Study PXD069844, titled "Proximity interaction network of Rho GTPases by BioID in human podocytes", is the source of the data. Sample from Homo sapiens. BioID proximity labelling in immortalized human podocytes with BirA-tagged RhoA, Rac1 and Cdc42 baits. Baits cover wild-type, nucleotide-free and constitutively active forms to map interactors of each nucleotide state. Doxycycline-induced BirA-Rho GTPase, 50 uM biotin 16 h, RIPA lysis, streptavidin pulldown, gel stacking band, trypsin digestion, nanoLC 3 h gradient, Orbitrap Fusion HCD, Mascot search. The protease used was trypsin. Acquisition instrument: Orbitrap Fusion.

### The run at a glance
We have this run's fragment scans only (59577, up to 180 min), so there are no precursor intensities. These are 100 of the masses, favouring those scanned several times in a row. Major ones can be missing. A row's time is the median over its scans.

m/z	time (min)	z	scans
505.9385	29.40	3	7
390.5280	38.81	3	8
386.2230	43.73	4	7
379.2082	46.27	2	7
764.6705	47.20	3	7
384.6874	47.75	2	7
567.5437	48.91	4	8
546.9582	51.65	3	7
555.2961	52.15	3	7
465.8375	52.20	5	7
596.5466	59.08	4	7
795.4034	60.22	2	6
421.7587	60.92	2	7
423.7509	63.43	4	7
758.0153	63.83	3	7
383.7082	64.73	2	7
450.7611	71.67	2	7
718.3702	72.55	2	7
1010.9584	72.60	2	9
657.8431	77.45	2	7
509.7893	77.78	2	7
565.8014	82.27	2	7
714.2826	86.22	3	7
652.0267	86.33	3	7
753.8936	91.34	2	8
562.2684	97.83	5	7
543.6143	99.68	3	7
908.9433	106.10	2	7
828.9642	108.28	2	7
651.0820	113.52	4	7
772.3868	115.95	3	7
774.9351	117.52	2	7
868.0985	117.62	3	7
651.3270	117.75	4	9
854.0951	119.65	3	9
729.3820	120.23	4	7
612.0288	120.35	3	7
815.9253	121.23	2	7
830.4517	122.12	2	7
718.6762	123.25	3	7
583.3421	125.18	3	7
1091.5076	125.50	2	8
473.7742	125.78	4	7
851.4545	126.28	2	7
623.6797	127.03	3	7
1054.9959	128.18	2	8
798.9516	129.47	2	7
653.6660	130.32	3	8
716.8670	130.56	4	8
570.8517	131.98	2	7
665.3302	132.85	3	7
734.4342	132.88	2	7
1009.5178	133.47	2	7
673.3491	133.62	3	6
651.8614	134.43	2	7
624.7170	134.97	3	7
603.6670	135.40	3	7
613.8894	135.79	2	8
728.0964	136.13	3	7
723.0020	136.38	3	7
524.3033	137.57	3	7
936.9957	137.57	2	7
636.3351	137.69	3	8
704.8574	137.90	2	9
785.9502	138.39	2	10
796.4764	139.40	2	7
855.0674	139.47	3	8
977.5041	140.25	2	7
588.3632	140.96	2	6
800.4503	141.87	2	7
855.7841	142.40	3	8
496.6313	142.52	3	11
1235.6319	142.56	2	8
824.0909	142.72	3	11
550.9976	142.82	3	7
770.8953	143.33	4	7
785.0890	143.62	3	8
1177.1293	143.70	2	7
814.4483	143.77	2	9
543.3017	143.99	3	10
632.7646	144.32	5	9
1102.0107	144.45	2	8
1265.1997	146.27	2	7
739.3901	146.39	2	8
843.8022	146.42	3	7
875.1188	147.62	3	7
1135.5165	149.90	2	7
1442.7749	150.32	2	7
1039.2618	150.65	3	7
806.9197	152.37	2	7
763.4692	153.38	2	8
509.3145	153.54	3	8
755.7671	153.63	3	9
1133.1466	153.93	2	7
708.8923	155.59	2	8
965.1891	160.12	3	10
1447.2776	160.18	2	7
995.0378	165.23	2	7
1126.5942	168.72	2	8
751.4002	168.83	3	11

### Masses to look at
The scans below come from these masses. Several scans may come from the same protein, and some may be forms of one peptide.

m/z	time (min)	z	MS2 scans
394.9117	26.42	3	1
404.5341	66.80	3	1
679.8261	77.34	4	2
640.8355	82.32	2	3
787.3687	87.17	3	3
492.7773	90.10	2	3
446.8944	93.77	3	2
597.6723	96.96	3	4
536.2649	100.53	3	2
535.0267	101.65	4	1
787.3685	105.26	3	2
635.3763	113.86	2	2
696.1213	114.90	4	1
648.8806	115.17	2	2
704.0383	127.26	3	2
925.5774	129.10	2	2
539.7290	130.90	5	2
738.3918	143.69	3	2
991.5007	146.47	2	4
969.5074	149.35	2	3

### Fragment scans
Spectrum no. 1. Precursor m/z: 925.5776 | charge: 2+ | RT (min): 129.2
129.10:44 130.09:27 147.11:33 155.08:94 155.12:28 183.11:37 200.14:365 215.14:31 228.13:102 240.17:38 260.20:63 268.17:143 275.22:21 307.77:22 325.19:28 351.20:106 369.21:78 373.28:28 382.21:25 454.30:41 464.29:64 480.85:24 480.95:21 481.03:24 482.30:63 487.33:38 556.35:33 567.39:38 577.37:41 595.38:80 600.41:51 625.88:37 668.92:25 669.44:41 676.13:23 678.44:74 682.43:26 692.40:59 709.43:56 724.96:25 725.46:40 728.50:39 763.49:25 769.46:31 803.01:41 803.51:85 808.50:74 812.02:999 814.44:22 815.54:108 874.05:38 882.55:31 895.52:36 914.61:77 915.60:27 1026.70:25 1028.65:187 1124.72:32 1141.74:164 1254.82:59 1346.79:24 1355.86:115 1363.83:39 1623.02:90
Rank 1: NIPGITLLNVSKLNILK
ID confidence: 0.99
Protein: Large ribosomal subunit protein uL4 (RPL4, P36578)
Interpreted peaks:
129.10 44 y1-H2O
130.09 27 y1-NH3
147.11 33 y1
155.08 94 int PG
155.12 28 unassigned
183.11 37 unassigned
200.14 365 a2
215.14 31 int IT
228.13 102 b2
240.17 38 unassigned
260.20 63 y2
268.17 143 int IPG
275.22 21 unassigned
307.77 22 unassigned
325.19 28 b3
351.20 106 unassigned
369.21 78 int PGIT
373.28 28 y3
382.21 25 b4
454.30 41 int LNIL
464.29 64 unassigned
480.85 24 unassigned
480.95 21 unassigned
481.03 24 unassigned
482.30 63 int PGITL
487.33 38 y4
556.35 33 unassigned
567.39 38 unassigned
577.37 41 unassigned
595.38 80 int PGITLL
600.41 51 y5
625.88 37 b12++
668.92 25 unassigned
669.44 41 y12-H2O++
676.13 23 unassigned
678.44 74 y12++
682.43 26 b13++
692.40 59 b7-NH3
709.43 56 b7
724.96 25 unassigned
725.46 40 unassigned
728.50 39 y6
763.49 25 y14++
769.46 31 unassigned
803.01 41 y15-H2O++
803.51 85 y15-NH3++
808.50 74 unassigned
812.02 999 y15++
814.44 22 unassigned
815.54 108 y7
874.05 38 unassigned
882.55 31 unassigned
895.52 36 unassigned
914.61 77 y8
915.60 27 unassigned
1026.70 25 unassigned
1028.65 187 y9
1124.72 32 y10-NH3
1141.74 164 y10
1254.82 59 y11
1346.79 24 unassigned
1355.86 115 y12
1363.83 39 b13
1623.02 90 y15

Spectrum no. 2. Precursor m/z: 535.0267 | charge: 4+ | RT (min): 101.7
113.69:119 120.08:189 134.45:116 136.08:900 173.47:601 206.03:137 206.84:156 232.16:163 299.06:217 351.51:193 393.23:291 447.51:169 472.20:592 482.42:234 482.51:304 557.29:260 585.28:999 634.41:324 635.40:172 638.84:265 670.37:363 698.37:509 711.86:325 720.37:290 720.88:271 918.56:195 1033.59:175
Rank 1: RGPC[+58.0055]IIYNEDNGIIKAFR
ID confidence: 0.90
Protein: Large ribosomal subunit protein uL4 (RPL4, P36578)
Interpreted peaks:
113.69 119 unassigned
120.08 189 F immonium
134.45 116 unassigned
136.08 900 Y immonium
173.47 601 unassigned
206.03 137 unassigned
206.84 156 unassigned
232.16 163 unassigned
299.06 217 unassigned
351.51 193 unassigned
393.23 291 y3
447.51 169 unassigned
472.20 592 b4
482.42 234 unassigned
482.51 304 unassigned
557.29 260 a5
585.28 999 b5
634.41 324 y5
635.40 172 unassigned
638.84 265 y11++
670.37 363 a6
698.37 509 b6
711.86 325 y12-NH3++
720.37 290 y12++
720.88 271 unassigned
918.56 195 y8
1033.59 175 y9

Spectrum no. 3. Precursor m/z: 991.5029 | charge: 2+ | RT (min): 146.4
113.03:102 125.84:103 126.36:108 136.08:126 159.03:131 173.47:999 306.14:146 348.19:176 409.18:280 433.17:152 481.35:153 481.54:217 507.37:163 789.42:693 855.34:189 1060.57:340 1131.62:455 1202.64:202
Rank 1: YAIC[+58.0055]SALAASALPALVM[+15.9949]S[+27.9949]K
ID confidence: 0.40
Could also be: none of these (prob. 0.60)
Protein: Large ribosomal subunit protein uL4 (RPL4, P36578), if the peptide is right
Interpreted peaks:
113.03 102 unassigned
125.84 103 unassigned
126.36 108 unassigned
136.08 126 Y immonium
159.03 131 unassigned
173.47 999 unassigned
306.14 146 unassigned
348.19 176 b3
409.18 280 y3
433.17 152 unassigned
481.35 153 unassigned
481.54 217 unassigned
507.37 163 unassigned
789.42 693 y7
855.34 189 unassigned
1060.57 340 y10
1131.62 455 y11
1202.64 202 y12

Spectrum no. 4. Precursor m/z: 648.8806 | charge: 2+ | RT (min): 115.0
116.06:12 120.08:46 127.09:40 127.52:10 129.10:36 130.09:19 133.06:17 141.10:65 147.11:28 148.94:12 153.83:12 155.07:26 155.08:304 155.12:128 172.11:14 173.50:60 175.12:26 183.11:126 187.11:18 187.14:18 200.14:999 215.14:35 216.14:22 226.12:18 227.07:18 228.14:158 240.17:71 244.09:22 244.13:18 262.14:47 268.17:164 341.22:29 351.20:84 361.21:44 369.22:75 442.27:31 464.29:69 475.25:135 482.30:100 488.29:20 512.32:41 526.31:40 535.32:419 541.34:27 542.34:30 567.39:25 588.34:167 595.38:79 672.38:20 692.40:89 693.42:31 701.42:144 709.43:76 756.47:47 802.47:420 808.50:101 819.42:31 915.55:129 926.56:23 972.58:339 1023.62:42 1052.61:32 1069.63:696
Compared with scan 1, the neutral mass is about 553.39 Da lighter. Recurring here: scan 1's b2, b7 and y1. Shifted by that mass: scan 1's y7 to 262.14 (y2 here), y8 to 361.21 (y3 here), y9 to 475.25 (y4 here), y10 to 588.34 (y5 here), y11 to 701.42 (y6 here).
Rank 1: NIPGITLLNVS[+27.9949]K
ID confidence: 0.90
Protein: Large ribosomal subunit protein uL4 (RPL4, P36578)
Interpreted peaks:
116.06 12 unassigned
120.08 46 unassigned
127.09 40 int PG-CO
127.52 10 unassigned
129.10 36 y1-H2O
130.09 19 y1-NH3
133.06 17 unassigned
141.10 65 unassigned
147.11 28 y1
148.94 12 unassigned
153.83 12 unassigned
155.07 26 unassigned
155.08 304 int PG
155.12 128 unassigned
172.11 14 unassigned
173.50 60 unassigned
175.12 26 unassigned
183.11 126 unassigned
187.11 18 unassigned
187.14 18 int IT-CO
200.14 999 a2
215.14 35 int IT
216.14 22 unassigned
226.12 18 unassigned
227.07 18 unassigned
228.14 158 b2
240.17 71 unassigned
244.09 22 unassigned
244.13 18 y2-H2O
262.14 47 y2
268.17 164 int IPG
341.22 29 int LLN
351.20 84 unassigned
361.21 44 y3
369.22 75 int PGIT
442.27 31 int TLLN
464.29 69 unassigned
475.25 135 y4
482.30 100 int PGITL
488.29 20 unassigned
512.32 41 unassigned
526.31 40 y10-H2O++
535.32 419 y10++
541.34 27 unassigned
542.34 30 unassigned
567.39 25 unassigned
588.34 167 y5
595.38 79 int PGITLL
672.38 20 unassigned
692.40 89 b7-NH3
693.42 31 unassigned
701.42 144 y6
709.43 76 b7
756.47 47 unassigned
802.47 420 y7
808.50 101 unassigned
819.42 31 unassigned
915.55 129 y8
926.56 23 unassigned
972.58 339 y9
1023.62 42 unassigned
1052.61 32 y10-NH3
1069.63 696 y10

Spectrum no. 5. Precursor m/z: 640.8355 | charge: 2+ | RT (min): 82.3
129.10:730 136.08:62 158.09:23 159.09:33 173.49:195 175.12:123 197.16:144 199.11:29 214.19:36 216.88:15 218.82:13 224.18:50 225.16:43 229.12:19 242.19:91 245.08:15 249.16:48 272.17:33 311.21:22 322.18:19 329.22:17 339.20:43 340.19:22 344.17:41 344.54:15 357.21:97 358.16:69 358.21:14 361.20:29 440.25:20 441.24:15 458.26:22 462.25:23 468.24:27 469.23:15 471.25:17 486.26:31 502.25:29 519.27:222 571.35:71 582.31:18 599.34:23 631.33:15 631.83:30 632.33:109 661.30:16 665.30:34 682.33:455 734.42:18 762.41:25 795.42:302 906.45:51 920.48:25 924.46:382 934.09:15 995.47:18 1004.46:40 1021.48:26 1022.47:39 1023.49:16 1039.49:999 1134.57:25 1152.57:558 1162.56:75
Rank 1: KLDELYGTWR
ID confidence: 0.99
Protein: Large ribosomal subunit protein uL4 (RPL4, P36578)
Interpreted peaks:
129.10 730 unassigned
136.08 62 Y immonium
158.09 23 y1-NH3
159.09 33 W immonium
173.49 195 unassigned
175.12 123 y1
197.16 144 unassigned
199.11 29 unassigned
214.19 36 a2
216.88 15 unassigned
218.82 13 unassigned
224.18 50 b2-H2O
225.16 43 b2-NH3
229.12 19 int LD
242.19 91 b2
245.08 15 int DE
249.16 48 unassigned
272.17 33 unassigned
311.21 22 unassigned
322.18 19 unassigned
329.22 17 a3
339.20 43 b3-H2O
340.19 22 b3-NH3
344.17 41 y2-NH3
344.54 15 unassigned
357.21 97 b3
358.16 69 int LDE
358.21 14 unassigned
361.20 29 y2
440.25 20 unassigned
441.24 15 unassigned
458.26 22 a4
462.25 23 y3
468.24 27 b4-H2O
469.23 15 b4-NH3
471.25 17 unassigned
486.26 31 b4
502.25 29 unassigned
519.27 222 y4
571.35 71 a5
582.31 18 unassigned
599.34 23 b5
631.33 15 unassigned
631.83 30 precursor-H2O++
632.33 109 precursor-NH3++
661.30 16 unassigned
665.30 34 y5-NH3
682.33 455 y5
734.42 18 unassigned
762.41 25 b6
795.42 302 y6
906.45 51 y7-H2O
920.48 25 b8
924.46 382 y7
934.09 15 unassigned
995.47 18 unassigned
1004.46 40 unassigned
1021.48 26 y8-H2O
1022.47 39 y8-NH3
1023.49 16 unassigned
1039.49 999 y8
1134.57 25 y9-H2O
1152.57 558 y9
1162.56 75 unassigned

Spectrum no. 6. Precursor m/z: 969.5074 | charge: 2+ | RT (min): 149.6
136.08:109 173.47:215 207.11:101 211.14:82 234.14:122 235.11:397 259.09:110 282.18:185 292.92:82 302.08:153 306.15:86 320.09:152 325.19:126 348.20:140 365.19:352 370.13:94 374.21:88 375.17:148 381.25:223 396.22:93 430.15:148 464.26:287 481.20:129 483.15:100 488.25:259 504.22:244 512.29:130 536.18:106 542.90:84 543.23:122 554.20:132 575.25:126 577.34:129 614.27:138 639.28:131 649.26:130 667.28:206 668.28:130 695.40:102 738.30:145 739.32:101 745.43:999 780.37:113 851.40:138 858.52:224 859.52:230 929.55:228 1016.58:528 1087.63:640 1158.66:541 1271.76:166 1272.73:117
Rank 1: YAIC[+58.0055]SALAASALPALVMSK
ID confidence: 0.99
Protein: Large ribosomal subunit protein uL4 (RPL4, P36578)
Interpreted peaks:
136.08 109 Y immonium
173.47 215 unassigned
207.11 101 a2
211.14 82 unassigned
234.14 122 y2
235.11 397 b2
259.09 110 unassigned
282.18 185 int ALP
292.92 82 unassigned
302.08 153 int C[+58.0055]SA-H2O
306.15 86 unassigned
320.09 152 int C[+58.0055]SA
325.19 126 unassigned
348.20 140 b3
365.19 352 y3
370.13 94 unassigned
374.21 88 unassigned
375.17 148 unassigned
381.25 223 int PALV
396.22 93 unassigned
430.15 148 unassigned
464.26 287 y4
481.20 129 unassigned
483.15 100 unassigned
488.25 259 unassigned
504.22 244 unassigned
512.29 130 int PALVM
536.18 106 unassigned
542.90 84 unassigned
543.23 122 unassigned
554.20 132 unassigned
575.25 126 unassigned
577.34 129 y5
614.27 138 unassigned
639.28 131 a6
649.26 130 b6-H2O
667.28 206 b6
668.28 130 unassigned
695.40 102 unassigned
738.30 145 unassigned
739.32 101 unassigned
745.43 999 y7
780.37 113 b7
851.40 138 b8
858.52 224 y8
859.52 230 y8 iso1
929.55 228 y9
1016.58 528 y10
1087.63 640 y11
1158.66 541 y12
1271.76 166 y13
1272.73 117 unassigned

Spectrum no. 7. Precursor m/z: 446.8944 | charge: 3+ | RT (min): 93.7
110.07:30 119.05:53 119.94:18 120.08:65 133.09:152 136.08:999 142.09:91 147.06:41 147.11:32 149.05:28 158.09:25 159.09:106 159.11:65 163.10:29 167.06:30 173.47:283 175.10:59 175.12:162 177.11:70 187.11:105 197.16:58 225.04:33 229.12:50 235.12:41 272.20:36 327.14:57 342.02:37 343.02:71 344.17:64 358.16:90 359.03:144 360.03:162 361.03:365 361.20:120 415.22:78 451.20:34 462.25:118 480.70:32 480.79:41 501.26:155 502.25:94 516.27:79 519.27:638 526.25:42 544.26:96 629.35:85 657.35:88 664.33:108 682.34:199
Compared with scan 5, this peptide measures about 58.00 Da heavier. The peaks in common include scan 5's y1, y2, y3, y4 and y5. Moved by the same mass: scan 5's b3 to 415.22, b4 to 544.26, b5 to 657.35.
Rank 1: K[+58.0055]LDELYGTWR
ID confidence: 0.75
Could also be: none of these (prob. 0.25)
Protein: Large ribosomal subunit protein uL4 (RPL4, P36578), if the peptide is right
Interpreted peaks:
110.07 30 unassigned
119.05 53 unassigned
119.94 18 unassigned
120.08 65 unassigned
133.09 152 unassigned
136.08 999 Y immonium
142.09 91 b2-NH3++
147.06 41 unassigned
147.11 32 unassigned
149.05 28 unassigned
158.09 25 y1-NH3
159.09 106 W immonium
159.11 65 a1
163.10 29 unassigned
167.06 30 unassigned
173.47 283 unassigned
175.10 59 unassigned
175.12 162 y1
177.11 70 unassigned
187.11 105 unassigned
197.16 58 unassigned
225.04 33 unassigned
229.12 50 int LD
235.12 41 unassigned
272.20 36 a2
327.14 57 unassigned
342.02 37 unassigned
343.02 71 unassigned
344.17 64 y2-NH3
358.16 90 int LDE
359.03 144 unassigned
360.03 162 unassigned
361.03 365 unassigned
361.20 120 y2
415.22 78 b3
451.20 34 unassigned
462.25 118 y3
480.70 32 unassigned
480.79 41 unassigned
501.26 155 y4-H2O
502.25 94 unassigned
516.27 79 a4
519.27 638 y4
526.25 42 b4-H2O
544.26 96 b4
629.35 85 a5
657.35 88 b5
664.33 108 y5-H2O
682.34 199 y5

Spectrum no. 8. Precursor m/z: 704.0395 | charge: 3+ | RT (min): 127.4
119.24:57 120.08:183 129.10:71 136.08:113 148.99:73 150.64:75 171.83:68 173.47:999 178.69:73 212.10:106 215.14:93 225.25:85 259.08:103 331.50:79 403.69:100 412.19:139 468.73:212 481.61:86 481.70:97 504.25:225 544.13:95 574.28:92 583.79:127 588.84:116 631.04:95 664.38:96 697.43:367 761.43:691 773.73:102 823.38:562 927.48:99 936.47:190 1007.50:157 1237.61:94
Rank 1: RYAIC[+58.0055]SALAASALPALVM[+15.9949]SK
ID confidence: 0.60
Could also be: none of these (prob. 0.40)
Protein: Large ribosomal subunit protein uL4 (RPL4, P36578), if the peptide is right
Interpreted peaks:
119.24 57 unassigned
120.08 183 unassigned
129.10 71 y1-H2O
136.08 113 Y immonium
148.99 73 unassigned
150.64 75 unassigned
171.83 68 unassigned
173.47 999 unassigned
178.69 73 unassigned
212.10 106 unassigned
215.14 93 unassigned
225.25 85 unassigned
259.08 103 unassigned
331.50 79 unassigned
403.69 100 unassigned
412.19 139 b7++
468.73 212 b8++
481.61 86 unassigned
481.70 97 unassigned
504.25 225 b9++
544.13 95 unassigned
574.28 92 b11-H2O++
583.79 127 unassigned
588.84 116 unassigned
631.04 95 unassigned
664.38 96 unassigned
697.43 367 y7-CH4SO
761.43 691 y7
773.73 102 unassigned
823.38 562 b7
927.48 99 unassigned
936.47 190 b8
1007.50 157 b9
1237.61 94 unassigned

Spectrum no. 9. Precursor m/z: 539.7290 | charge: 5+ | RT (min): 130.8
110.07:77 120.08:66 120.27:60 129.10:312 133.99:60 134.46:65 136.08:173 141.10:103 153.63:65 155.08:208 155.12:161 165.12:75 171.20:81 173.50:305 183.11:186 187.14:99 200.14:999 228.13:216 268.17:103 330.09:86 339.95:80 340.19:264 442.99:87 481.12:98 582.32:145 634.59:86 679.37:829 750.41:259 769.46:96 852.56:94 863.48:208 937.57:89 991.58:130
Rank 1: NIPGITLLNVSKLNILKLAPGGHVGR
ID confidence: 0.60
Could also be: none of these (prob. 0.40)
Protein: Large ribosomal subunit protein uL4 (RPL4, P36578), if the peptide is right
Interpreted peaks:
110.07 77 H immonium
120.08 66 unassigned
120.27 60 unassigned
129.10 312 unassigned
133.99 60 unassigned
134.46 65 unassigned
136.08 173 unassigned
141.10 103 unassigned
153.63 65 unassigned
155.08 208 int PG
155.12 161 unassigned
165.12 75 unassigned
171.20 81 unassigned
173.50 305 unassigned
183.11 186 unassigned
187.14 99 unassigned
200.14 999 a2
228.13 216 b2
268.17 103 int IPG
330.09 86 unassigned
339.95 80 unassigned
340.19 264 y7++
442.99 87 unassigned
481.12 98 unassigned
582.32 145 y6
634.59 86 unassigned
679.37 829 y7
750.41 259 y8
769.46 96 unassigned
852.56 94 unassigned
863.48 208 y9
937.57 89 unassigned
991.58 130 y10

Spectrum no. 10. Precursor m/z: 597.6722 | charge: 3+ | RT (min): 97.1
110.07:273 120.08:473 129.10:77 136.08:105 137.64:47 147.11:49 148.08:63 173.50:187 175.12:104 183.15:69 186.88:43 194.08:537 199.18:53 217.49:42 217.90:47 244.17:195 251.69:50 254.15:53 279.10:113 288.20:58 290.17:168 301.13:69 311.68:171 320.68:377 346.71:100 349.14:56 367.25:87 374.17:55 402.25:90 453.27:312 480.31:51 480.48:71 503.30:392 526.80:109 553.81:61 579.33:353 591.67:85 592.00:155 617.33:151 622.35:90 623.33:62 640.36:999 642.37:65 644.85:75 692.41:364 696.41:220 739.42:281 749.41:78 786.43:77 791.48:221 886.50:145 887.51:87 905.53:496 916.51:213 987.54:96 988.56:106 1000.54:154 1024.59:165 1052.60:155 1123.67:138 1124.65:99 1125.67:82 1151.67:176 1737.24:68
Rank 1: PIRPDIVNFVHTNLR
ID confidence: 0.99
Protein: Large ribosomal subunit protein uL4 (RPL4, P36578)
Interpreted peaks:
110.07 273 H immonium
120.08 473 F immonium
129.10 77 unassigned
136.08 105 unassigned
137.64 47 unassigned
147.11 49 unassigned
148.08 63 unassigned
173.50 187 unassigned
175.12 104 y1
183.15 69 a2
186.88 43 unassigned
194.08 537 unassigned
199.18 53 unassigned
217.49 42 unassigned
217.90 47 unassigned
244.17 195 unassigned
251.69 50 unassigned
254.15 53 unassigned
279.10 113 unassigned
288.20 58 y2
290.17 168 b5++
301.13 69 unassigned
311.68 171 y5-H2O++
320.68 377 y5++
346.71 100 b6++
349.14 56 unassigned
367.25 87 b3
374.17 55 unassigned
402.25 90 y3
453.27 312 b8++
480.31 51 unassigned
480.48 71 unassigned
503.30 392 y4
526.80 109 b9++
553.81 61 unassigned
579.33 353 b5
591.67 85 precursor-H2O+++
592.00 155 precursor-NH3+++
617.33 151 unassigned
622.35 90 y5-H2O
623.33 62 y5-NH3
640.36 999 y5
642.37 65 unassigned
644.85 75 unassigned
692.41 364 b6
696.41 220 unassigned
739.42 281 y6
749.41 78 unassigned
786.43 77 unassigned
791.48 221 b7
886.50 145 y7
887.51 87 b8-H2O
905.53 496 b8
916.51 213 unassigned
987.54 96 unassigned
988.56 106 unassigned
1000.54 154 y8
1024.59 165 unassigned
1052.60 155 b9
1123.67 138 a10
1124.65 99 unassigned
1125.67 82 unassigned
1151.67 176 b10
1737.24 68 unassigned

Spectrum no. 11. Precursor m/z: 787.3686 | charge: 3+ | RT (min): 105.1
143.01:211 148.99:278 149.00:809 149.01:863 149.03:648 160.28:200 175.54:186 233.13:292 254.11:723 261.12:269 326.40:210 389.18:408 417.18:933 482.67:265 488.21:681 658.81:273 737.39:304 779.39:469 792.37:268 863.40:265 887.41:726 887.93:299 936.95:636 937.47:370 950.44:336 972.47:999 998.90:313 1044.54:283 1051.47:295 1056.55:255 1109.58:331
Rank 1: [+27.9949]-QPYAVSELAGHQTSAESWGTGR
ID confidence: 0.40
Could also be: none of these (prob. 0.60)
Protein: Large ribosomal subunit protein uL4 (RPL4, P36578), if the peptide is right
Interpreted peaks:
143.01 211 unassigned
148.99 278 unassigned
149.00 809 unassigned
149.01 863 unassigned
149.03 648 unassigned
160.28 200 unassigned
175.54 186 unassigned
233.13 292 int PY-CO
254.11 723 b2
261.12 269 int PY
326.40 210 unassigned
389.18 408 a3
417.18 933 b3
482.67 265 unassigned
488.21 681 b4
658.81 273 y12++
737.39 304 unassigned
779.39 469 y15++
792.37 268 y7
863.40 265 y8
887.41 726 y17++
887.93 299 unassigned
936.95 636 y18++
937.47 370 unassigned
950.44 336 y9
972.47 999 y19++
998.90 313 unassigned
1044.54 283 unassigned
1051.47 295 y10
1056.55 255 unassigned
1109.58 331 unassigned

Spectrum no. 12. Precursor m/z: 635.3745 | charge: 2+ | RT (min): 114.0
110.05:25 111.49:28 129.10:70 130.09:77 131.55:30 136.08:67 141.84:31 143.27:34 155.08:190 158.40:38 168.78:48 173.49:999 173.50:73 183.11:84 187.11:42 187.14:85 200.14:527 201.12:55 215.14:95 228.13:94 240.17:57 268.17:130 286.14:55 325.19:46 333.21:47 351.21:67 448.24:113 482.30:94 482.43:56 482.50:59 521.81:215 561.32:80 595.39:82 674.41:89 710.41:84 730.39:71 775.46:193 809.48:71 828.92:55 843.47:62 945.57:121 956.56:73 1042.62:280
Relative to scan 4, the neutral mass is about 27.01 Da lighter. Recurring here: scan 4's b2. Moved by the same mass: scan 4's y4 to 448.24, y5 to 561.32, y6 to 674.41, y7 to 775.46, y9 to 945.57.
Rank 1: NIPGITLLN[+0.9840]VSK
ID confidence: 0.99
Protein: Large ribosomal subunit protein uL4 (RPL4, P36578)
Interpreted peaks:
110.05 25 unassigned
111.49 28 unassigned
129.10 70 y1-H2O
130.09 77 y1-NH3
131.55 30 unassigned
136.08 67 unassigned
141.84 31 unassigned
143.27 34 unassigned
155.08 190 unassigned
158.40 38 unassigned
168.78 48 unassigned
173.49 999 unassigned
173.50 73 unassigned
183.11 84 unassigned
187.11 42 unassigned
187.14 85 unassigned
200.14 527 a2
201.12 55 unassigned
215.14 95 unassigned
228.13 94 b2
240.17 57 unassigned
268.17 130 int IPG
286.14 55 unassigned
325.19 46 b3
333.21 47 y3
351.21 67 unassigned
448.24 113 y4
482.30 94 int PGITL
482.43 56 unassigned
482.50 59 unassigned
521.81 215 y10++
561.32 80 y5
595.39 82 int PGITLL
674.41 89 y6
710.41 84 unassigned
730.39 71 unassigned
775.46 193 y7
809.48 71 unassigned
828.92 55 unassigned
843.47 62 unassigned
945.57 121 y9
956.56 73 unassigned
1042.62 280 y10

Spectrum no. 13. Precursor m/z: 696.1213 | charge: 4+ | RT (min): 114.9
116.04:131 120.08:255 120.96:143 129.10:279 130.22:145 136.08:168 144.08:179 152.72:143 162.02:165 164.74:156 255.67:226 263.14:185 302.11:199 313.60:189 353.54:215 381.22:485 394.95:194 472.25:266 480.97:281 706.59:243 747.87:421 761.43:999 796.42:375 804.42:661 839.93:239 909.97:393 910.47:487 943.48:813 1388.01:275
Rank 1: VNTTQKRYAIC[+58.0055]SALAASALPALVM[+15.9949]SK
ID confidence: 0.60
Could also be: none of these (prob. 0.40)
Protein: Large ribosomal subunit protein uL4 (RPL4, P36578), if the peptide is right
Interpreted peaks:
116.04 131 unassigned
120.08 255 unassigned
120.96 143 unassigned
129.10 279 y1-H2O
130.22 145 unassigned
136.08 168 Y immonium
144.08 179 unassigned
152.72 143 unassigned
162.02 165 unassigned
164.74 156 unassigned
255.67 226 unassigned
263.14 185 unassigned
302.11 199 unassigned
313.60 189 unassigned
353.54 215 unassigned
381.22 485 y7++
394.95 194 unassigned
472.25 266 unassigned
480.97 281 unassigned
706.59 243 unassigned
747.87 421 b13++
761.43 999 y7
796.42 375 unassigned
804.42 661 b14++
839.93 239 b15++
909.97 393 b17-H2O++
910.47 487 b17-H2O++ iso1
943.48 813 unassigned
1388.01 275 unassigned

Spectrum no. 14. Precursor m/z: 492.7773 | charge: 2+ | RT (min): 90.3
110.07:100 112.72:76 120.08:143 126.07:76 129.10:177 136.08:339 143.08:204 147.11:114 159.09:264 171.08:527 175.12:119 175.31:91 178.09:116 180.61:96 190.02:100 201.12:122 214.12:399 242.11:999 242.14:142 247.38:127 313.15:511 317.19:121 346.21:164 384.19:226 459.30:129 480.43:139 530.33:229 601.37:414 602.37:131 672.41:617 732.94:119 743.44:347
Rank 1: [+27.9949]-AAAAAAALQAK
ID confidence: 0.90
Protein: Large ribosomal subunit protein uL4 (RPL4, P36578)
Interpreted peaks:
110.07 100 unassigned
112.72 76 unassigned
120.08 143 unassigned
126.07 76 unassigned
129.10 177 y1-H2O
136.08 339 unassigned
143.08 204 a2
147.11 114 y1
159.09 264 unassigned
171.08 527 b2
175.12 119 unassigned
175.31 91 unassigned
178.09 116 unassigned
180.61 96 unassigned
190.02 100 unassigned
201.12 122 y2-NH3
214.12 399 a3
242.11 999 b3
242.14 142 unassigned
247.38 127 unassigned
313.15 511 b4
317.19 121 unassigned
346.21 164 y3
384.19 226 b5
459.30 129 y4
480.43 139 unassigned
530.33 229 y5
601.37 414 y6
602.37 131 unassigned
672.41 617 y7
732.94 119 unassigned
743.44 347 y8

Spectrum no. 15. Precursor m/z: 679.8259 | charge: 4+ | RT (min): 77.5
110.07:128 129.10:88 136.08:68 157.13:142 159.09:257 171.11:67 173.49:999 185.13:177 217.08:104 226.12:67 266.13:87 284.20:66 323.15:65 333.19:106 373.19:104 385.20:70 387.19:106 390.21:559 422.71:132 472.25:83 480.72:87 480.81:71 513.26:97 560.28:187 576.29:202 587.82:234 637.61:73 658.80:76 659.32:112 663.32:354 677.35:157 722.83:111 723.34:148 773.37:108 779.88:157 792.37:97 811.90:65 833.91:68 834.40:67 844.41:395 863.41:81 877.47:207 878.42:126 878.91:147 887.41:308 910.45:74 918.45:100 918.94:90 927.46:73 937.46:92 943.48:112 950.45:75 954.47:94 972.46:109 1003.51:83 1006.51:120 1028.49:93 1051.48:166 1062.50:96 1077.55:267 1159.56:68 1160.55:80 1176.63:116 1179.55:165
Rank 1: NNRQPYAVSELAGHQTSAESWGTGR
ID confidence: 0.99
Protein: Large ribosomal subunit protein uL4 (RPL4, P36578)
Interpreted peaks:
110.07 128 H immonium
129.10 88 unassigned
136.08 68 Y immonium
157.13 142 int LA-CO
159.09 257 W immonium
171.11 67 int AV
173.49 999 unassigned
185.13 177 int LA
217.08 104 int SE
226.12 67 int QP
266.13 87 int HQ
284.20 66 unassigned
323.15 65 int GHQ
333.19 106 y3
373.19 104 unassigned
385.20 70 b3
387.19 106 b6++
390.21 559 y4
422.71 132 b7++
472.25 83 b8++
480.72 87 unassigned
480.81 71 unassigned
513.26 97 b4
560.28 187 unassigned
576.29 202 y5
587.82 234 unassigned
637.61 73 unassigned
658.80 76 y12++
659.32 112 unassigned
663.32 354 y6
677.35 157 unassigned
722.83 111 y14++
723.34 148 y14++ iso1
773.37 108 b6
779.88 157 unassigned
792.37 97 y7
811.90 65 unassigned
833.91 68 unassigned
834.40 67 unassigned
844.41 395 b7
863.41 81 y8
877.47 207 unassigned
878.42 126 y17-H2O++
878.91 147 y17-NH3++
887.41 308 y17++
910.45 74 unassigned
918.45 100 b17-H2O++
918.94 90 b17-NH3++
927.46 73 b17++
937.46 92 unassigned
943.48 112 b8
950.45 75 y9
954.47 94 unassigned
972.46 109 y19++
1003.51 83 unassigned
1006.51 120 unassigned
1028.49 93 unassigned
1051.48 166 y10
1062.50 96 b20-NH3++
1077.55 267 unassigned
1159.56 68 b10
1160.55 80 unassigned
1176.63 116 unassigned
1179.55 165 y11

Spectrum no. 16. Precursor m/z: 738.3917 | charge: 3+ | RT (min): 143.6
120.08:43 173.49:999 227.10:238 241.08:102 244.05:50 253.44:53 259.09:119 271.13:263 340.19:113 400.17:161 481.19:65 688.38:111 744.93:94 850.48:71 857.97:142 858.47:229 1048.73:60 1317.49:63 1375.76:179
Rank 1: [+27.9949]-IEEVPELPLVVEDKVEGYK
ID confidence: 0.35
Could also be: none of these (prob. 0.65)
Protein: Large ribosomal subunit protein uL4 (RPL4, P36578), if the peptide is right
Interpreted peaks:
120.08 43 unassigned
173.49 999 unassigned
227.10 238 unassigned
241.08 102 unassigned
244.05 50 unassigned
253.44 53 unassigned
259.09 119 unassigned
271.13 263 b2
340.19 113 int PEL
400.17 161 b3
481.19 65 unassigned
688.38 111 y12++
744.93 94 y13++
850.48 71 b15-H2O++
857.97 142 y15++
858.47 229 y15++ iso1
1048.73 60 unassigned
1317.49 63 unassigned
1375.76 179 b12

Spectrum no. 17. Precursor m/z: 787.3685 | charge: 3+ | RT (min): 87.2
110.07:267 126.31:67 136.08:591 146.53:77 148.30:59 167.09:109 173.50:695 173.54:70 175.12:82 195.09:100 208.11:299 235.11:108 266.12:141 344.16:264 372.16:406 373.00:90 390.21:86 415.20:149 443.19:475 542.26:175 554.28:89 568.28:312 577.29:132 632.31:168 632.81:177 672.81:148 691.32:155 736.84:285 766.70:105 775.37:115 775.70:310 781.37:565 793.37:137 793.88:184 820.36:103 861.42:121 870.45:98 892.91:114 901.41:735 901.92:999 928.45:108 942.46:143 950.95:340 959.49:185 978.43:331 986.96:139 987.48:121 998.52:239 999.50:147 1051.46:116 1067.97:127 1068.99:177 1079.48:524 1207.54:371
Rank 1: QPYAVSELAGHQTSAES[+27.9949]WGTGR
ID confidence: 0.85
Could also be: none of these (prob. 0.15)
Protein: Large ribosomal subunit protein uL4 (RPL4, P36578)
Interpreted peaks:
110.07 267 H immonium
126.31 67 unassigned
136.08 591 Y immonium
146.53 77 unassigned
148.30 59 unassigned
167.09 109 int GH-CO
173.50 695 unassigned
173.54 70 unassigned
175.12 82 y1
195.09 100 int GH
208.11 299 b2-H2O
235.11 108 int YA
266.12 141 int HQ
344.16 264 unassigned
372.16 406 b3-NH3
373.00 90 unassigned
390.21 86 y4
415.20 149 unassigned
443.19 475 b4-NH3
542.26 175 b5-NH3
554.28 89 unassigned
568.28 312 b11-H2O++
577.29 132 b11++
632.31 168 b12-H2O++
632.81 177 b12-NH3++
672.81 148 y12++
691.32 155 y6
736.84 285 y14++
766.70 105 unassigned
775.37 115 b7
775.70 310 unassigned
781.37 565 precursor-H2O+++
793.37 137 y15++
793.88 184 unassigned
820.36 103 y7
861.42 121 unassigned
870.45 98 b8-H2O
892.91 114 b17++
901.41 735 y17++
901.92 999 y17++ iso1
928.45 108 unassigned
942.46 143 b9-NH3
950.95 340 y18++
959.49 185 b9
978.43 331 y9
986.96 139 unassigned
987.48 121 unassigned
998.52 239 b10-H2O
999.50 147 b10-NH3
1051.46 116 unassigned
1067.97 127 unassigned
1068.99 177 unassigned
1079.48 524 y10
1207.54 371 y11

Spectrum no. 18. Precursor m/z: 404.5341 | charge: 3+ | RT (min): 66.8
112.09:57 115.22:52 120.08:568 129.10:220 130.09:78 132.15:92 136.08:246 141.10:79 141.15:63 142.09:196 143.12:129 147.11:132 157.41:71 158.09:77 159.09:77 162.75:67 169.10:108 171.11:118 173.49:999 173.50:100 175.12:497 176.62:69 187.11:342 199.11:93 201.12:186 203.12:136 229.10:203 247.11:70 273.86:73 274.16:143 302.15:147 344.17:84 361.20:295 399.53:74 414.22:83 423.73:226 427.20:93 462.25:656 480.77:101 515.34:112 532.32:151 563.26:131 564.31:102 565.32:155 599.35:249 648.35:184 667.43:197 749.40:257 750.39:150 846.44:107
Rank 1: M[+15.9949]FAPTK[+58.0055]TWR
ID confidence: 0.75
Could also be: none of these (prob. 0.25)
Protein: Large ribosomal subunit protein uL4 (RPL4, P36578), if the peptide is right
Interpreted peaks:
112.09 57 R-NH3 immonium
115.22 52 unassigned
120.08 568 F immonium
129.10 220 unassigned
130.09 78 unassigned
132.15 92 unassigned
136.08 246 unassigned
141.10 79 unassigned
141.15 63 unassigned
142.09 196 unassigned
143.12 129 unassigned
147.11 132 unassigned
157.41 71 unassigned
158.09 77 y1-NH3
159.09 77 W immonium
162.75 67 unassigned
169.10 108 unassigned
171.11 118 unassigned
173.49 999 unassigned
173.50 100 unassigned
175.12 497 y1
176.62 69 unassigned
187.11 342 unassigned
199.11 93 unassigned
201.12 186 unassigned
203.12 136 unassigned
229.10 203 unassigned
247.11 70 unassigned
273.86 73 unassigned
274.16 143 unassigned
302.15 147 b3-CH4SO
344.17 84 y2-NH3
361.20 295 y2
399.53 74 unassigned
414.22 83 unassigned
423.73 226 y6++
427.20 93 unassigned
462.25 656 y3
480.77 101 unassigned
515.34 112 unassigned
532.32 151 unassigned
563.26 131 unassigned
564.31 102 unassigned
565.32 155 unassigned
599.35 249 unassigned
648.35 184 y4
667.43 197 unassigned
749.40 257 y5
750.39 150 unassigned
846.44 107 y6

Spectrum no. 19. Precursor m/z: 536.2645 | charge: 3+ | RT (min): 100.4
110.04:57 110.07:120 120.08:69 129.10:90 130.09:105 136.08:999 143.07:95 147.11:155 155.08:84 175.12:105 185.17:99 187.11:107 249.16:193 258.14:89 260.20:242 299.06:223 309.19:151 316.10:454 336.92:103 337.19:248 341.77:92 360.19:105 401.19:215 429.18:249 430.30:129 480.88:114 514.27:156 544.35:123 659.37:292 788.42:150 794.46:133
Rank 1: GPC[+58.0055]IIYNEDNGIIK
ID confidence: 0.99
Protein: Large ribosomal subunit protein uL4 (RPL4, P36578)
Interpreted peaks:
110.04 57 unassigned
110.07 120 unassigned
120.08 69 unassigned
129.10 90 y1-H2O
130.09 105 y1-NH3
136.08 999 Y immonium
143.07 95 unassigned
147.11 155 y1
155.08 84 b2
175.12 105 unassigned
185.17 99 unassigned
187.11 107 unassigned
249.16 193 unassigned
258.14 89 unassigned
260.20 242 y2
299.06 223 unassigned
309.19 151 unassigned
316.10 454 b3
336.92 103 unassigned
337.19 248 unassigned
341.77 92 unassigned
360.19 105 unassigned
401.19 215 unassigned
429.18 249 b4
430.30 129 y4
480.88 114 unassigned
514.27 156 unassigned
544.35 123 y5
659.37 292 y6
788.42 150 y7
794.46 133 unassigned

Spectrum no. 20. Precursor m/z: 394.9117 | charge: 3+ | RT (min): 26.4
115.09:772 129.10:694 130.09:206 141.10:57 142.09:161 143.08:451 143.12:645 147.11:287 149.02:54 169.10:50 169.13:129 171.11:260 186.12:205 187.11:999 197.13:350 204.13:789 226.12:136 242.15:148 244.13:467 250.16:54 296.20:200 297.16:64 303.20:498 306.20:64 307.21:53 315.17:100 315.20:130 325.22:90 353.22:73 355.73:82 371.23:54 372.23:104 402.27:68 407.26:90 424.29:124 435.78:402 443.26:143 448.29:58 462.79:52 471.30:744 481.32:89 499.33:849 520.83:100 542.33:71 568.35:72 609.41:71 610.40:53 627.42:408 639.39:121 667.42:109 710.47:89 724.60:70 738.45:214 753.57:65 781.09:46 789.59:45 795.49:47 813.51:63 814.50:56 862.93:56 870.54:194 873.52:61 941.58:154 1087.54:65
Rank 1: AAVAGK[+58.0055]KPVVGK
ID confidence: 0.75
Could also be: none of these (prob. 0.25)
Protein: Large ribosomal subunit protein uL4 (RPL4, P36578), if the peptide is right
Interpreted peaks:
115.09 772 a2
129.10 694 y1-H2O
130.09 206 y1-NH3
141.10 57 unassigned
142.09 161 unassigned
143.08 451 b2
143.12 645 int AV-CO
147.11 287 y1
149.02 54 unassigned
169.10 50 unassigned
169.13 129 int PV-CO
171.11 260 int AV
186.12 205 y2-H2O
187.11 999 y2-NH3
197.13 350 int PV
204.13 789 y2
226.12 136 unassigned
242.15 148 b3
244.13 467 int GK[+58.0055]
250.16 54 y5++
296.20 200 int PVV
297.16 64 unassigned
303.20 498 y3
306.20 64 unassigned
307.21 53 unassigned
315.17 100 int AGK[+58.0055]
315.20 130 int K[+58.0055]K
325.22 90 int KPV
353.22 73 int PVVG
355.73 82 unassigned
371.23 54 unassigned
372.23 104 int GK[+58.0055]K
402.27 68 y4
407.26 90 y7++
424.29 124 int KPVV
435.78 402 y8++
443.26 143 int AGK[+58.0055]K
448.29 58 unassigned
462.79 52 unassigned
471.30 744 y9++
481.32 89 unassigned
499.33 849 y5
520.83 100 y10++
542.33 71 unassigned
568.35 72 unassigned
609.41 71 unassigned
610.40 53 y6-NH3
627.42 408 y6
639.39 121 unassigned
667.42 109 unassigned
710.47 89 unassigned
724.60 70 unassigned
738.45 214 unassigned
753.57 65 unassigned
781.09 46 unassigned
789.59 45 unassigned
795.49 47 unassigned
813.51 63 y7
814.50 56 unassigned
862.93 56 unassigned
870.54 194 y8
873.52 61 unassigned
941.58 154 y9
1087.54 65 unassigned

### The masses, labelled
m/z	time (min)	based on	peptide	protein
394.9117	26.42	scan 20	AAVAGK[+58.0055]KPVVGK (uncertain)	RPL4, if the peptide is right
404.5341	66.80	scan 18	M[+15.9949]FAPTK[+58.0055]TWR (uncertain)	RPL4, if the peptide is right
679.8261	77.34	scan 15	NNRQPYAVSELAGHQTSAESWGTGR	RPL4
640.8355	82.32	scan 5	KLDELYGTWR	RPL4
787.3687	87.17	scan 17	QPYAVSELAGHQTSAES[+27.9949]WGTGR	RPL4
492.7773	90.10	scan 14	[+27.9949]-AAAAAAALQAK	RPL4
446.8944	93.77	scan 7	K[+58.0055]LDELYGTWR (uncertain)	RPL4, if the peptide is right
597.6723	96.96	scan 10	PIRPDIVNFVHTNLR	RPL4
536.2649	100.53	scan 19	GPC[+58.0055]IIYNEDNGIIK	RPL4
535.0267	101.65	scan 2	RGPC[+58.0055]IIYNEDNGIIKAFR	RPL4
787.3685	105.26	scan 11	[+27.9949]-QPYAVSELAGHQTSAESWGTGR (only a guess)	RPL4, if the peptide is right
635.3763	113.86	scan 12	NIPGITLLN[+0.9840]VSK	RPL4
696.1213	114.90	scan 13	VNTTQKRYAIC[+58.0055]SALAASALPALVM[+15.9949]SK (uncertain)	RPL4, if the peptide is right
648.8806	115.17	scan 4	NIPGITLLNVS[+27.9949]K	RPL4
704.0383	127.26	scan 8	RYAIC[+58.0055]SALAASALPALVM[+15.9949]SK (uncertain)	RPL4, if the peptide is right
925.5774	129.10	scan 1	NIPGITLLNVSKLNILK	RPL4
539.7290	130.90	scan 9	NIPGITLLNVSKLNILKLAPGGHVGR (uncertain)	RPL4, if the peptide is right
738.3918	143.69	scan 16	[+27.9949]-IEEVPELPLVVEDKVEGYK (only a guess)	RPL4, if the peptide is right
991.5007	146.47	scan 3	YAIC[+58.0055]SALAASALPALVM[+15.9949]S[+27.9949]K (only a guess)	RPL4, if the peptide is right
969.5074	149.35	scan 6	YAIC[+58.0055]SALAASALPALVMSK	RPL4

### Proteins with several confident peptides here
- Scans 1, 2, 4, 5, 6, 10, 12, 14, 15, 17 and 19: 10 peptides of Large ribosomal subunit protein uL4 (RPL4, P36578). These scans cover residues 31-45, 47-71, 122-140, 205-239, 259-268 and 354-364 of its 427 residues. Scans 3, 7, 8, 9, 11, 13, 16, 18 and 20 may belong here too.